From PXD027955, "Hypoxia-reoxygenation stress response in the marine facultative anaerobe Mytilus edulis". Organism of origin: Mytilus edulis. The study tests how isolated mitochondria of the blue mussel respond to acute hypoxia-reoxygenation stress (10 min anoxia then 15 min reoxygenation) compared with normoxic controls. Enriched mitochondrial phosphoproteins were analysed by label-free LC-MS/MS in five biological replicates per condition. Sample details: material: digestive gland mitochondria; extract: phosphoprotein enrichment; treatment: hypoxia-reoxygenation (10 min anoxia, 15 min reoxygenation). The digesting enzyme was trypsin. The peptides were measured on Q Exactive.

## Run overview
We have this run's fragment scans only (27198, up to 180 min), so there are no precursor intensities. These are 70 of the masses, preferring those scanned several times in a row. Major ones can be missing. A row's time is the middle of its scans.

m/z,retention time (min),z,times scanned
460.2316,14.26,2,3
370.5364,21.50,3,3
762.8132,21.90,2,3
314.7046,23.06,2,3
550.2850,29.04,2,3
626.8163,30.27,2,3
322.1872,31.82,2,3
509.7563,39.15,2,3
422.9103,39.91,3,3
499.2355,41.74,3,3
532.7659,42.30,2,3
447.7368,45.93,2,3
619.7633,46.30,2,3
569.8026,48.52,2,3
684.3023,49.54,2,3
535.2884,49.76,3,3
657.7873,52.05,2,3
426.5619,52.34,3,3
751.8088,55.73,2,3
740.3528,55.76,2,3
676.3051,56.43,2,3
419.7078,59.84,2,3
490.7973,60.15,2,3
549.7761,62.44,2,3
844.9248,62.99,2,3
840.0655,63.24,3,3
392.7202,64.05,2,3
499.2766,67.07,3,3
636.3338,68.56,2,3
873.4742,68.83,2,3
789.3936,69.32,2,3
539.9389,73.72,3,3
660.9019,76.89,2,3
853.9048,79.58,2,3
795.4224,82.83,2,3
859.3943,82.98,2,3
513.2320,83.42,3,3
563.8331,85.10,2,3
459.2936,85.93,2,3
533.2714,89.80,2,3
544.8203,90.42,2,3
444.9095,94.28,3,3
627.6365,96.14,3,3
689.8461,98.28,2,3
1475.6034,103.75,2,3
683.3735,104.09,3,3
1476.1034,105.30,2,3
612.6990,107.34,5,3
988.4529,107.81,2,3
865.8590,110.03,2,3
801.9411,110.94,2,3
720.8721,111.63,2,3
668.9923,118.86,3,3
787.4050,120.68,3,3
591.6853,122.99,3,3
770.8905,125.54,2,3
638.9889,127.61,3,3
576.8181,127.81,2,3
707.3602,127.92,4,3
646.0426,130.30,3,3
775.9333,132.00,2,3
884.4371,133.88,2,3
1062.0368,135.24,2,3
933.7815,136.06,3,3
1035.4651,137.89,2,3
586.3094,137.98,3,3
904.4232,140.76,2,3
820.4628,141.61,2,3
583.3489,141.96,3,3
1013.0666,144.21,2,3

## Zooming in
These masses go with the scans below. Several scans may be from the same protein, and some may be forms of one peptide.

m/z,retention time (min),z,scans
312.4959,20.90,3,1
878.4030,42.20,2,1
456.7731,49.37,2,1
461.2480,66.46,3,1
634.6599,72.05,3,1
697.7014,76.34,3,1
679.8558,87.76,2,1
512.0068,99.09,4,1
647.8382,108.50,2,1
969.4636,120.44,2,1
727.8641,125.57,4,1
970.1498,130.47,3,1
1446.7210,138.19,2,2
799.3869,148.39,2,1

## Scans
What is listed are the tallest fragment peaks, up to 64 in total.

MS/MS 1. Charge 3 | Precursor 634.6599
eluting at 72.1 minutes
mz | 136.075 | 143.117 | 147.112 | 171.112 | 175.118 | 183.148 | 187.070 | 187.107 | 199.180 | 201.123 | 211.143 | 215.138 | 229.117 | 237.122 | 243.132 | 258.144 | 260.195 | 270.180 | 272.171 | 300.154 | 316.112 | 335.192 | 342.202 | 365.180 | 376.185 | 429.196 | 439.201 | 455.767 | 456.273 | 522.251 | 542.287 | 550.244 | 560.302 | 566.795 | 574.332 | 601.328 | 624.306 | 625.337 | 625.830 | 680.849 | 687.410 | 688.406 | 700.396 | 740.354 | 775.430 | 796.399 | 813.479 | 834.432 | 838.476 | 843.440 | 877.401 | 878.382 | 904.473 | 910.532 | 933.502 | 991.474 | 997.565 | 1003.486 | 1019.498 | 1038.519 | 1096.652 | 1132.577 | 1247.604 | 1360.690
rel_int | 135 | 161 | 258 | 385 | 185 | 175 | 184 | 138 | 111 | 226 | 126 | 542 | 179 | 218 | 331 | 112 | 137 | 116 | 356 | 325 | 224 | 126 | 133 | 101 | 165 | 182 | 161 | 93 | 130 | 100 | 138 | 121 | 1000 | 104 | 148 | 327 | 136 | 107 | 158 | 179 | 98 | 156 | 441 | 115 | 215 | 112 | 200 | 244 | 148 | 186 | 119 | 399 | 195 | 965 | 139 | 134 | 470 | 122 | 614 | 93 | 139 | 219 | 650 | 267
Ions assigned: 147.112 is y1 +K; 335.192 is y3 +ST; 560.302 is y5 +PQ; 688.406 is y6 +K; 775.430 is y7 +S; 904.473 is y8 +E; 1019.498 is y9 +D; 1132.577 is y10 +I; 566.795 is y10^2+; 1247.604 is y11 +D; 624.306 is y11^2+; 1360.690 is y12 +I; 680.849 is y12^2+; 243.132 is b2 +IE; 300.154 is b3 +G; 429.196 is b4 +E; 542.287 is b5 +I; 215.138 is a2; 316.112 is int EGE; 342.202 is int IID
Sequence: IEGEIIDIDESKPQSTK
Assignment confidence: near certain, 99%
Not ruled out: none close

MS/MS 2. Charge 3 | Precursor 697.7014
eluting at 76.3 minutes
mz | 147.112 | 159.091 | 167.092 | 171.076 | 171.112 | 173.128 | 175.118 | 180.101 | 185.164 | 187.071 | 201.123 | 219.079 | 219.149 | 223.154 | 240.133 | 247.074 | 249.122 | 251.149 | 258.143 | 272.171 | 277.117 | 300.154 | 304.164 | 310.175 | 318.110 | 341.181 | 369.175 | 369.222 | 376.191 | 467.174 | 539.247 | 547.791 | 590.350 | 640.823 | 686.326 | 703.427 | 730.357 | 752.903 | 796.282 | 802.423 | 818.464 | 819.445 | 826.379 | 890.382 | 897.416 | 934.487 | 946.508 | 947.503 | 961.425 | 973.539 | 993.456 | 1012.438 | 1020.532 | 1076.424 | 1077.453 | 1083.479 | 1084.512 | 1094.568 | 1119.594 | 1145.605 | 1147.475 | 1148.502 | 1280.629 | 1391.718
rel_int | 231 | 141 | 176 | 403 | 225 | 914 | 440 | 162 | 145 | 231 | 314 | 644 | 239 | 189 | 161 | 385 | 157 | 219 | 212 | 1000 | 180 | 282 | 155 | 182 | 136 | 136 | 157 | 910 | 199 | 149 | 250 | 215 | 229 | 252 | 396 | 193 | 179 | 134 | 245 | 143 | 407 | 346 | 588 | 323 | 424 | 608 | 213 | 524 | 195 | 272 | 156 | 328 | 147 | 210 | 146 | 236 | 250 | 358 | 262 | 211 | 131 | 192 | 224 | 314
Ions assigned: 147.112 is y1 +K; 310.175 is y2 +Y; 934.487 is y8; 1119.594 is y10 +GK; 1391.718 is y13 +GSQ; 752.903 is y14^2+ +L; 201.123 is b2 +TV; 369.175 is b4-18; 173.128 is a2
Sequence: TVEGTVLGSQGKPLEVGEYK
Assignment confidence: very likely, 90%
Not ruled out: none close
Further peaks fit a co-eluting peptide: LGEFEDLSKVEK [z=2] - 171.112 is b2; 300.154 is b3; 590.350 is y5; 818.464 is y7; 947.503 is y8; 1094.568 is y9; 1280.629 is y11

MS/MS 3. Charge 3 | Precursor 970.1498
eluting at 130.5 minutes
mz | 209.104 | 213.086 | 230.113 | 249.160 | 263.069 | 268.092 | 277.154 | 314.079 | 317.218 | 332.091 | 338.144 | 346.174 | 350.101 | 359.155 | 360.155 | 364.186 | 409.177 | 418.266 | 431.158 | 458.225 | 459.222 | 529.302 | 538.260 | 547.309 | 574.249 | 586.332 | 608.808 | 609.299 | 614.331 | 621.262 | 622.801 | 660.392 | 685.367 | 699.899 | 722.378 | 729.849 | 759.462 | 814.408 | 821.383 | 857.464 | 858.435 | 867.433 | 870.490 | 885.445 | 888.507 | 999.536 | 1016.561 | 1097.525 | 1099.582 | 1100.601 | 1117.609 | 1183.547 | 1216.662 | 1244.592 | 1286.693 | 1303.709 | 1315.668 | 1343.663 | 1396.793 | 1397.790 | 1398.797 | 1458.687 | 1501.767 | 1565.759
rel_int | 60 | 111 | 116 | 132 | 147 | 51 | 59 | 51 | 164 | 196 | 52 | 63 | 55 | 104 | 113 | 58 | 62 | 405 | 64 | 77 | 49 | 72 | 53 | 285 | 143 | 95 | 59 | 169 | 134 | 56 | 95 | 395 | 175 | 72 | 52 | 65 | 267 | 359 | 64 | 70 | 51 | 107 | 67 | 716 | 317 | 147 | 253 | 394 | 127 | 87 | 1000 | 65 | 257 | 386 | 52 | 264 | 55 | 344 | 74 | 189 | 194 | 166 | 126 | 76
Ions assigned: 317.218 is y3 +GIK; 418.266 is y4 +T; 547.309 is y5 +E; 660.392 is y6 +L; 759.462 is y7 +V; 888.507 is y8 +E; 1016.561 is y9 +Q; 1117.609 is y10 +T; 1303.709 is y12 +SV; 1565.759 is y14 +DM[Oxidation]; 277.154 is b2 +YL; 364.186 is b3 +S; 614.331 is b5 +IH; 685.367 is b6 +A; 814.408 is b7 +E; 885.445 is b8 +A; 1097.525 is b10 +PD; 1244.592 is b11 +F; 622.801 is b11^2+; 1343.663 is b12 +V; 1458.687 is b13 +D; 729.849 is b13^2+; 529.302 is y5-18; 870.490 is y8-18; 999.536 is y9-17; 1286.693 is y12-17; 1501.767 is y14-64; 346.174 is b3-18; 867.433 is b8-18; 249.160 is a2; 586.332 is a5; 1315.668 is a12; 209.104 is int HA; 213.086 is int PD; 230.113 is int TQ; 263.069 is int DM[Oxidation]; 332.091 is int DM[Oxidation]S-18; 338.144 is int HAE; 350.101 is int DM[Oxidation]S; 359.155 is int TQE; 360.155 is int PDF; 458.225 is int VTQE; 459.222 is int PDFV; 574.249 is int PDFVD
Sequence: YLSIHAEAPDFVDM[Oxidation]SVTQEVLETGIK
Assignment confidence: near certain, 99%
Not ruled out: none close

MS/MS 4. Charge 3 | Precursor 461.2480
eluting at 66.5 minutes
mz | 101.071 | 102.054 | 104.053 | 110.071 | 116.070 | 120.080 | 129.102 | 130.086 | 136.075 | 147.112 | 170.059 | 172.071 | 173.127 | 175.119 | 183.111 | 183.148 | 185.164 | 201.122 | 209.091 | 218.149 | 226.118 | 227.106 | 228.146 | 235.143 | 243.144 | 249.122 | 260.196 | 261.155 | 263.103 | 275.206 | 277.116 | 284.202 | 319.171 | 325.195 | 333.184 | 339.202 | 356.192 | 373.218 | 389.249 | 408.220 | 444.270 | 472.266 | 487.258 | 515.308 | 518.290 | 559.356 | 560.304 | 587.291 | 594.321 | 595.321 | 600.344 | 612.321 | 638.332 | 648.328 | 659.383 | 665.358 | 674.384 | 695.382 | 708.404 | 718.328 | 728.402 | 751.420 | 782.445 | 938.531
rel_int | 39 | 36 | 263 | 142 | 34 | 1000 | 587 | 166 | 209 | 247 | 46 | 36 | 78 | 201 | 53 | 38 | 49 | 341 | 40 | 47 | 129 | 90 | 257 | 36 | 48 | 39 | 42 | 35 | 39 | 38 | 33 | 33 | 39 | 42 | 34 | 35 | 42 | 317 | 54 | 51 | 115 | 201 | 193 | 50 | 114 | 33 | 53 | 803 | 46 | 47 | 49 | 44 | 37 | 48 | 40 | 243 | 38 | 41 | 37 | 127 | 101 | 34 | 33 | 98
Ions assigned: no ion series assigned
Sequence: unknown

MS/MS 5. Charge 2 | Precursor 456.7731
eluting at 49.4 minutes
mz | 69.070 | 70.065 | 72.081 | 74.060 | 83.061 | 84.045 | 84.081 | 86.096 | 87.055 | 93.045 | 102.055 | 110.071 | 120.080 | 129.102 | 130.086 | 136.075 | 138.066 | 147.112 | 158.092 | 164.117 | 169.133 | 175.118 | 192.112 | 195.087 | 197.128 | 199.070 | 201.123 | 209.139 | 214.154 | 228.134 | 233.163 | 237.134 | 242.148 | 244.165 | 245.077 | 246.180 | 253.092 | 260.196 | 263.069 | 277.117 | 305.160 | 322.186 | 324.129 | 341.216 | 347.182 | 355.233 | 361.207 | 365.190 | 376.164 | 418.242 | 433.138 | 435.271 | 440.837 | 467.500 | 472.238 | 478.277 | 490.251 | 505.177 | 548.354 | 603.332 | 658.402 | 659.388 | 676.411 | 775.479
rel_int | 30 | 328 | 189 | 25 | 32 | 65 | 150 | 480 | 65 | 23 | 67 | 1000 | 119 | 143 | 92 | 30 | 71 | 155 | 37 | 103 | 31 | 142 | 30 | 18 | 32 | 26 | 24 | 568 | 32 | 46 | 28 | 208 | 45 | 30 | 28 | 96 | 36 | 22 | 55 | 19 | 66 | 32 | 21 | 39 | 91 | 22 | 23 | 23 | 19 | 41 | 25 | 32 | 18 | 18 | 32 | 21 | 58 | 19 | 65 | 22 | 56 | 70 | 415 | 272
Ions assigned: 175.118 is y1 +R; 322.186 is y2 +F; 435.271 is y3 +L; 548.354 is y4 +I; 676.411 is y5 +Q; 775.479 is y6 +V; 237.134 is b2 +HV; 365.190 is b3 +Q; 478.277 is b4 +I; 158.092 is y1-17; 305.160 is y2-17; 418.242 is y3-17; 659.388 is y5-17; 347.182 is b3-18; 361.207 is b6-17^2+; 209.139 is a2; 214.154 is int QI-28; 228.134 is int VQ; 242.148 is int QI; 341.216 is int VQI; 355.233 is int QIL; 72.081 is imm V; 84.045 is imm Q-17; 86.096 is imm L/I; 110.071 is imm H; 120.080 is imm F
Sequence: HVQILFR
Assignment confidence: near certain, 99%
Not ruled out: none close

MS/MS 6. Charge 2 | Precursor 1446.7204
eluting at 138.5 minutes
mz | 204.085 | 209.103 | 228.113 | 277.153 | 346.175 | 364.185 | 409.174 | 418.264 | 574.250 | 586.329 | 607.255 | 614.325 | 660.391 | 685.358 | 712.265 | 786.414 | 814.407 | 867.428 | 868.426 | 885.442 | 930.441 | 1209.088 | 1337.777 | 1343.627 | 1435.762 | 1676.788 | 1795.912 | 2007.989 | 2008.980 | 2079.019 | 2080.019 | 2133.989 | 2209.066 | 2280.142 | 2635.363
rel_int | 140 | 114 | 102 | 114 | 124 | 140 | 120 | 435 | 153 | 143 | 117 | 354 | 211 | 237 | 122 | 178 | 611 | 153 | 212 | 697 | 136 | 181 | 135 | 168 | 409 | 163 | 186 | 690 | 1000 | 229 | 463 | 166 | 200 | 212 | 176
Relative to scan 3, this peptide measures about 16.00 Da lighter. Recurring here: scan 3's b2, b3, b5, b6, b7, b8, y4 and y6.
Ions assigned: 418.264 is y4; 660.391 is y6 +LE; 1795.912 is y16; 2007.989 is y18 +PD; 2079.019 is y19 +A; 277.153 is b2 +YL; 364.185 is b3 +S; 614.325 is b5 +IH; 685.358 is b6 +A; 814.407 is b7 +E; 885.442 is b8 +A; 2133.989 is b19; 346.175 is b3-18; 867.428 is b8-18; 586.329 is a5; 786.414 is a7; 209.103 is int HA; 574.250 is int PDFVD; 2008.980 is y18 isotope; 2080.019 is y19 isotope
Sequence: YLSIHAEAPDFVDMSVTQEVLETGIK
Assignment confidence: very likely, 90%
Not ruled out: none close

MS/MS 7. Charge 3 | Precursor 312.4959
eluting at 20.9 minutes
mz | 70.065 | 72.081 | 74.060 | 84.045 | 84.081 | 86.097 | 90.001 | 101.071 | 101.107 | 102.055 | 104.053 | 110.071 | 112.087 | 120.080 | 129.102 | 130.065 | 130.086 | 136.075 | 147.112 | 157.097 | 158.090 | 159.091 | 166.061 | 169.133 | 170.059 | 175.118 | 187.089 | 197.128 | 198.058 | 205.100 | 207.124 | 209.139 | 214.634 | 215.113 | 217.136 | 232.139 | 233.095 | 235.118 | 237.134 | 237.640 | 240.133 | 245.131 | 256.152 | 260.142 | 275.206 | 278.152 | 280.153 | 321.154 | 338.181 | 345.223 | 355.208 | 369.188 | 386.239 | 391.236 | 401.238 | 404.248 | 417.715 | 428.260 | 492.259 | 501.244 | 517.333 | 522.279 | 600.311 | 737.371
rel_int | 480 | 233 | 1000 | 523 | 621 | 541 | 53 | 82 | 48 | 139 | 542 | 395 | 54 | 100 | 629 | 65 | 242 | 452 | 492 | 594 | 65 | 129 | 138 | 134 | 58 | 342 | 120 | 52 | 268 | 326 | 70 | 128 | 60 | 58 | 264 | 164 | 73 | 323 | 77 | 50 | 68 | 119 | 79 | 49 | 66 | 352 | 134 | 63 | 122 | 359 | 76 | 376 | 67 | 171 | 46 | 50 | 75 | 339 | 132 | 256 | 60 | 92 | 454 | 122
Ions assigned: 175.118 is y1 +R; 338.181 is y2 +Y; 501.244 is y3 +Y; 600.311 is y4 +V; 737.371 is y5 +H; 369.188 is y5^2+; 417.715 is y6^2+ +P; 158.090 is y1-17; 321.154 is y2-17; 74.060 is a1; 70.065 is imm P; 72.081 is imm V; 110.071 is imm H; 112.087 is imm R-17; 136.075 is imm Y
Sequence: TPHVYYR
Assignment confidence: near certain, 99%
Not ruled out: none close

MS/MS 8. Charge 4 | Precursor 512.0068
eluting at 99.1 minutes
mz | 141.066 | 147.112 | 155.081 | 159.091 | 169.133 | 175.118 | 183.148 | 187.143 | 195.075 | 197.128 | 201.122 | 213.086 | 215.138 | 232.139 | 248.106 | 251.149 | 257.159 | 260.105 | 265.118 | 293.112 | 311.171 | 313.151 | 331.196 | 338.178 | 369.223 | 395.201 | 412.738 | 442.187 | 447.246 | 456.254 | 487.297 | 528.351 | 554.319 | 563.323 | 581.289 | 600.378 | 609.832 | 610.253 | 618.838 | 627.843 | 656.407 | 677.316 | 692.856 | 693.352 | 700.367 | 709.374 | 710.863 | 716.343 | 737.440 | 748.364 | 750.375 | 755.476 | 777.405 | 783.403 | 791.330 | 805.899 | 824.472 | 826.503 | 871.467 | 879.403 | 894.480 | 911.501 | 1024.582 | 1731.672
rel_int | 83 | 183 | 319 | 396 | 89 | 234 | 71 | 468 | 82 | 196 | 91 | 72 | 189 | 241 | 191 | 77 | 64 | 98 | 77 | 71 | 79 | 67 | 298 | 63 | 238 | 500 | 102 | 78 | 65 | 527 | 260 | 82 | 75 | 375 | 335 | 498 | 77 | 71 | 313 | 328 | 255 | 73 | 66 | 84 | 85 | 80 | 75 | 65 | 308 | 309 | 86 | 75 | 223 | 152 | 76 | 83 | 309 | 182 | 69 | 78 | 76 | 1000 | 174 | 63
Ions assigned: 147.112 is y1 +K; 331.196 is y3 +PS; 487.297 is y4 +R; 600.378 is y5 +L; 737.440 is y6 +H; 369.223 is y6^2+; 824.472 is y7 +S; 412.738 is y7^2+; 911.501 is y8 +S; 456.254 is y8^2+; 1024.582 is y9 +L; 563.323 is y10^2+ +T; 627.843 is y11^2+ +E; 709.374 is y12^2+ +Y; 155.081 is b2 +GP; 313.151 is b4 +AS; 442.187 is b5 +E; 791.330 is b7 +WY; 894.480 is y8-17; 447.246 is y8-18^2+; 554.319 is y10-18^2+; 618.838 is y11-18^2+; 700.367 is y12-18^2+; 610.253 is b6-18; 187.143 is int TL-28; 197.128 is int TL-18; 201.122 is int LS; 215.138 is int TL; 251.149 is int HL; 265.118 is int YE-28; 293.112 is int YE; 338.178 is int SHL; 159.091 is imm W
Sequence: GPASEWYETLSSHLRPSK
Assignment confidence: near certain, 99%
Not ruled out: none close

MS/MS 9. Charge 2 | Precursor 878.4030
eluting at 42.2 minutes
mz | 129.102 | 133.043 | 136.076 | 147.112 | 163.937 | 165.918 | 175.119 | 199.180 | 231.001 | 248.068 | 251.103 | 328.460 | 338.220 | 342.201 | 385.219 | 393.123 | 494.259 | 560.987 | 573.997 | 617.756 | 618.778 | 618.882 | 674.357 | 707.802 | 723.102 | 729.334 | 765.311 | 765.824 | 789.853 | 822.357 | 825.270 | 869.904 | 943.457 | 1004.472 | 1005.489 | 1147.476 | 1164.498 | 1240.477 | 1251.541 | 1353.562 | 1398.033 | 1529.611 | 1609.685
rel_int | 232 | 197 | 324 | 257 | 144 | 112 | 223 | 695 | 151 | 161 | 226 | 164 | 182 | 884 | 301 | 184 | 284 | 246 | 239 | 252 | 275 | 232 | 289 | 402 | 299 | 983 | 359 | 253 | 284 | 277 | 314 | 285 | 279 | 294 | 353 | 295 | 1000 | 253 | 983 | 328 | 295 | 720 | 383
Ions assigned: 147.112 is y1 +K; 674.357 is y5; 1004.472 is y8 +SQD; 1164.498 is y9 +C[Carbamidomethyl]; 1251.541 is y10 +S; 707.802 is y11^2+ +Y; 1529.611 is y12 +D; 765.311 is y12^2+; 342.201 is b3 +ILD; 1353.562 is b11; 1609.685 is b13 +QQ; 129.102 is y1-18; 385.219 is y3-18; 1147.476 is y9-17; 617.756 is y10-17^2+; 199.180 is a2; 248.068 is int SC[Carbamidomethyl]; 251.103 is int YS; 133.043 is imm C(cam); 136.076 is imm Y
Sequence: ILDYSC[Carbamidomethyl]SQDRDQQK
Assignment confidence: near certain, 99%
Not ruled out: none close

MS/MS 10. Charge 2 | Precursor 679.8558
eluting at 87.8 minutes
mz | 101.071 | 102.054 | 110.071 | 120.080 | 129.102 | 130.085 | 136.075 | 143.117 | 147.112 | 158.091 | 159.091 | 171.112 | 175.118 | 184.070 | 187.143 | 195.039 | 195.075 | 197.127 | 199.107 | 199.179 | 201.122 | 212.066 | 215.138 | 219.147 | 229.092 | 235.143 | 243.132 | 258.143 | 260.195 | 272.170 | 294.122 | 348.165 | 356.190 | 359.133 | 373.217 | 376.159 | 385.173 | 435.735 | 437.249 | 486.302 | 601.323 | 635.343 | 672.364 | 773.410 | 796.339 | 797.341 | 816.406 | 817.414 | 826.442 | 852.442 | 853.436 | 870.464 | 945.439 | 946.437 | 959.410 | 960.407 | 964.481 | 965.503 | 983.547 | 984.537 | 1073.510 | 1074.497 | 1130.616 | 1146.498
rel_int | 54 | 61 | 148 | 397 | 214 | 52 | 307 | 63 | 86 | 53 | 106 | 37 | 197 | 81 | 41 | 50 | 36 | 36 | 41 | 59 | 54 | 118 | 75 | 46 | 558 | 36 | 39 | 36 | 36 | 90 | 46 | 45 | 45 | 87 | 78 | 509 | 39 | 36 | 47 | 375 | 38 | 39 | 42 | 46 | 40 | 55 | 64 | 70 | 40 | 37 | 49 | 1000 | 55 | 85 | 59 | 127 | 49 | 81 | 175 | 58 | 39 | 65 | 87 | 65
Ions assigned: 175.118 is y1 +R; 373.217 is y3 +PT; 486.302 is y4 +L; 601.323 is y5 +D; 672.364 is y6 +A; 773.410 is y7 +T; 870.464 is y8 +P; 435.735 is y8^2+; 983.547 is y9 +L; 1130.616 is y10 +F; 229.092 is b2 +NN; 376.159 is b3 +F; 158.091 is y1-17; 356.190 is y3-17; 853.436 is y8-17; 212.066 is b2-17; 359.133 is b3-17; 348.165 is a3; 171.112 is int PT-28; 199.107 is int PT; 385.173 is int PTAD; 120.080 is imm F
Sequence: NNFLPTADLPTR
Assignment confidence: near certain, 99%
Not ruled out: none close

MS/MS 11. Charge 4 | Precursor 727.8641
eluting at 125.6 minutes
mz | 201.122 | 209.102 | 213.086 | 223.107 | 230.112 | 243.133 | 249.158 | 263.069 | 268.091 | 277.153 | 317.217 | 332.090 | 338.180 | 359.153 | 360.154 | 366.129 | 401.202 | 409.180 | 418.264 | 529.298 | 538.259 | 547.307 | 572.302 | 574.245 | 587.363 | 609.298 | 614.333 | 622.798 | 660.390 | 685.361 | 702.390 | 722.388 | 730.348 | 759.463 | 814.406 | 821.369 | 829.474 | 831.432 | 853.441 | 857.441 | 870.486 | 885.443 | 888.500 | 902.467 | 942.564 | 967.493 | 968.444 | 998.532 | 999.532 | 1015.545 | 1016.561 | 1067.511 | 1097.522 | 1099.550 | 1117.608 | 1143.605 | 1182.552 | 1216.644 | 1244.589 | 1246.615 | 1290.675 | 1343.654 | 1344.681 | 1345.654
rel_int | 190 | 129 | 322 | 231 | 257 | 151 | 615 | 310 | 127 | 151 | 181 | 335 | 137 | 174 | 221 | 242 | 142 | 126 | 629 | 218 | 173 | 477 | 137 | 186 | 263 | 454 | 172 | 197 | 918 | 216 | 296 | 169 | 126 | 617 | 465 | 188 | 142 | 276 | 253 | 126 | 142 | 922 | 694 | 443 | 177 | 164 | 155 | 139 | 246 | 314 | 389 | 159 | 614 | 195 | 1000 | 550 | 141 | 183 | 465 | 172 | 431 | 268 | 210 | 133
The same neutral mass as scan 3, at another charge, but 5 min earlier. The peaks in common include that scan's y3, y4, y5, y6, y7, y8, y9 and y10.
Ions assigned: 317.217 is y3 +GIK; 418.264 is y4 +T; 547.307 is y5 +E; 660.390 is y6 +L; 759.463 is y7 +V; 888.500 is y8 +E; 1016.561 is y9 +Q; 1117.608 is y10 +T; 277.153 is b2 +YL; 614.333 is b5 +SIH; 685.361 is b6 +A; 814.406 is b7 +E; 885.443 is b8 +A; 1097.522 is b10 +PD; 1244.589 is b11 +F; 622.798 is b11^2+; 1343.654 is b12 +V; 201.122 is y4-17^2+; 529.298 is y5-18; 870.486 is y8-18; 999.532 is y9-17; 249.158 is a2; 209.102 is int HA; 213.086 is int PD; 230.112 is int TQ; 243.133 is int LE; 263.069 is int DM[Oxidation]; 338.180 is int SIH; 359.153 is int TQE; 360.154 is int PDF; 401.202 is int LETG; 409.180 is int HAEA; 574.245 is int PDFVD
Sequence: YLSIHAEAPDFVDM[Oxidation]SVTQEVLETGIK
Assignment confidence: near certain, 99%
Not ruled out: none close

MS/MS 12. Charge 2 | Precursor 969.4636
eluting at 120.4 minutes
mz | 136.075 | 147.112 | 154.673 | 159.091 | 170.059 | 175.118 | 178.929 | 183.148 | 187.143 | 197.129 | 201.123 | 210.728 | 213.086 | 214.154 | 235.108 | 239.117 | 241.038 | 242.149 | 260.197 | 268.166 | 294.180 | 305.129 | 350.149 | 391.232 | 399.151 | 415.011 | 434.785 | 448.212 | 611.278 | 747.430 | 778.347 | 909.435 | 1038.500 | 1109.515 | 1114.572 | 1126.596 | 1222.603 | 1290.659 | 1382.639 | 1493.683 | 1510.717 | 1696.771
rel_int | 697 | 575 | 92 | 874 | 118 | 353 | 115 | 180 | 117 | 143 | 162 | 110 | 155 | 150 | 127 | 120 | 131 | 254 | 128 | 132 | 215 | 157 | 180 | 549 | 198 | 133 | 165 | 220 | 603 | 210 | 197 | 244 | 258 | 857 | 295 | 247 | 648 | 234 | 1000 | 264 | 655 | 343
Ions assigned: 175.118 is y1 +R; 448.212 is y4 +GTD; 611.278 is y5 +Y; 909.435 is y8 +NAI; 1038.500 is y9 +E; 1109.515 is y10 +A; 1222.603 is y11 +L; 1382.639 is y12 +C[Carbamidomethyl]; 1510.717 is y13 +Q; 1696.771 is y14 +W; 242.149 is b2 +QI; 1493.683 is y13-17; 214.154 is a2; 136.075 is imm Y; 159.091 is imm W
Sequence: QIWQC[Carbamidomethyl]LAENAIYGTDR
Assignment confidence: near certain, 99%
Not ruled out: none close

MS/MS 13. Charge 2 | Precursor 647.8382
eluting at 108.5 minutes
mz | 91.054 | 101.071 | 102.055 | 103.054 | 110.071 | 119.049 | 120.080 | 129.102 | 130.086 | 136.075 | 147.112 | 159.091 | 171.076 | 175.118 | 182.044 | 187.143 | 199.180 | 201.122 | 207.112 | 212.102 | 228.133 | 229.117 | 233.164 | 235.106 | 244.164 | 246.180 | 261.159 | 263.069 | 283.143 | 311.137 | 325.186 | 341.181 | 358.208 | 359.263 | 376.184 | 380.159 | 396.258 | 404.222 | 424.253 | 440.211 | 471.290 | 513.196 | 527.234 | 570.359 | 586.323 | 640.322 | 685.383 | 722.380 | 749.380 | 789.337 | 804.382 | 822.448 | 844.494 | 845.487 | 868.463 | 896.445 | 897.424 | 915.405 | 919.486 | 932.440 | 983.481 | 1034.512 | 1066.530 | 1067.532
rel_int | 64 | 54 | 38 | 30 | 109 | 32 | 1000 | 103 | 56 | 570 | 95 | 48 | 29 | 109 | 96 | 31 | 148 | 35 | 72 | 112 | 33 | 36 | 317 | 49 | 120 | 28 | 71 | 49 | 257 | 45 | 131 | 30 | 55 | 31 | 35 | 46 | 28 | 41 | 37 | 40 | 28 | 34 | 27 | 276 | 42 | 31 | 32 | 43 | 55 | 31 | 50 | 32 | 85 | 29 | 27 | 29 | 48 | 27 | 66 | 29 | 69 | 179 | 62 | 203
Ions assigned: 147.112 is y1 +K; 246.180 is y2 +V; 359.263 is y3 +L; 570.359 is y5 +PN; 685.383 is y6 +D; 919.486 is y8 +SF; 1034.512 is y9 +D; 261.159 is b2 +FL; 376.184 is b3 +D; 129.102 is y1-18; 130.086 is y1-17; 233.164 is a2; 325.186 is int PNL; 424.253 is int PNLV; 440.211 is int DPNL; 120.080 is imm F
Sequence: FLDSFDPNLVK
Assignment confidence: near certain, 99%
Not ruled out: none close

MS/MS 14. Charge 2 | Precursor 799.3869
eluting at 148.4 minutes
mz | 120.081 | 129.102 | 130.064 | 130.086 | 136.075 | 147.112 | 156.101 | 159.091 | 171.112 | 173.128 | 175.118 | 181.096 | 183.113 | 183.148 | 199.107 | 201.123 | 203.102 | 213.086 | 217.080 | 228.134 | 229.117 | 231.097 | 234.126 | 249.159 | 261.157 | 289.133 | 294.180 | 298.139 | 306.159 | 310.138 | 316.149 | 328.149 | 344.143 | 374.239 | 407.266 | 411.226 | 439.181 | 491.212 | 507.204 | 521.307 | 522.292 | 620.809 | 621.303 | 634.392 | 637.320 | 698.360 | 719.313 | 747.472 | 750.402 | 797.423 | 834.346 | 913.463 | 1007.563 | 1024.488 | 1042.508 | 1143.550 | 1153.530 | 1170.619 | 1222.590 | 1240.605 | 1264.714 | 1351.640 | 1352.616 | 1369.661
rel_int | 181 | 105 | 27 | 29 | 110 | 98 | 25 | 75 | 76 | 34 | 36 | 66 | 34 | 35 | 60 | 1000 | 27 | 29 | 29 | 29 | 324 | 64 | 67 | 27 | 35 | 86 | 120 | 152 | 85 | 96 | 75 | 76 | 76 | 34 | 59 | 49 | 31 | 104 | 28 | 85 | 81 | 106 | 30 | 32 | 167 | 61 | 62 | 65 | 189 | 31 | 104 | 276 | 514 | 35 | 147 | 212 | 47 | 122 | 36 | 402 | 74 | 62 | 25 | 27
Ions assigned: 147.112 is y1 +K; 294.180 is y2 +F; 407.266 is y3 +L; 522.292 is y4 +D; 637.320 is y5 +D; 750.402 is y6 +I; 913.463 is y7 +Y; 1042.508 is y8 +E; 1143.550 is y9 +T; 1240.605 is y10 +P; 620.809 is y10^2+; 1369.661 is y11 +E; 229.117 is b2 +DI; 129.102 is y1-18; 130.086 is y1-17; 1024.488 is y8-18; 1222.590 is y10-18; 1351.640 is y11-18; 1352.616 is y11-17; 201.123 is a2; 171.112 is int PT-28; 181.096 is int PT-18; 199.107 is int PT; 203.102 is int TE-28; 213.086 is int TE-18; 231.097 is int TE; 310.138 is int EPT-18; 328.149 is int EPT; 344.143 is int IDD; 491.212 is int PTEY; 120.081 is imm F; 136.075 is imm Y
Sequence: DIEPTEYIDDLFK
Assignment confidence: near certain, 99%
Not ruled out: none close

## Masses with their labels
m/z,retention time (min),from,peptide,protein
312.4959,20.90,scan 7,TPHVYYR,ubiquitinyl hydrolase 1 (A0A8S3R4V8)
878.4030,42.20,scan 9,ILDYSC[Carbamidomethyl]SQDRDQQK,ubiquitinyl hydrolase 1 (A0A8S3R4V8)
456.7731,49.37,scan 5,HVQILFR,ACP6 (A0A8S3SM56)
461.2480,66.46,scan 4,not assigned,-
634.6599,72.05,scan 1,IEGEIIDIDESKPQSTK,ubiquitinyl hydrolase 1 (A0A8S3R4V8)
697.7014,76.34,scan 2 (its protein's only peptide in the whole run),TVEGTVLGSQGKPLEVGEYK,Myeloid-derived growth factor (A0A8S3TM38) (rests on one peptide)
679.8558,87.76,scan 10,NNFLPTADLPTR,ubiquitinyl hydrolase 1 (A0A8S3R4V8)
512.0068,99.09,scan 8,GPASEWYETLSSHLRPSK,ubiquitinyl hydrolase 1 (A0A8S3R4V8)
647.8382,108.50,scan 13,FLDSFDPNLVK,ACP6 (A0A8S3SM56)
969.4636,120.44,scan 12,QIWQC[Carbamidomethyl]LAENAIYGTDR,ubiquitinyl hydrolase 1 (A0A8S3R4V8)
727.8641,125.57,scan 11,YLSIHAEAPDFVDM[Oxidation]SVTQEVLETGIK,ATP synthase subunit beta (Q6PTH6)
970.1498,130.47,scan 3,YLSIHAEAPDFVDM[Oxidation]SVTQEVLETGIK,ATP synthase subunit beta (Q6PTH6)
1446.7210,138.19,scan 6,YLSIHAEAPDFVDMSVTQEVLETGIK,ATP synthase subunit beta (Q6PTH6)
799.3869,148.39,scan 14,DIEPTEYIDDLFK,RAPGEF2 (A0A8S3SMP0)

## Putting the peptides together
- Scans 1, 7, 8, 9, 10 and 12: 6 peptides of ubiquitinyl hydrolase 1 (MEDL_16829, A0A8S3R4V8). These scans cover residues 539-552, 597-603, 683-698, 1132-1143, 1821-1837 and 2036-2053 of its 2565 residues.
- Scans 5 and 13: 2 peptides of ACP6 (MEDL_33245, A0A8S3SM56). These scans cover residues 52-58 and 153-163 of its 459 residues.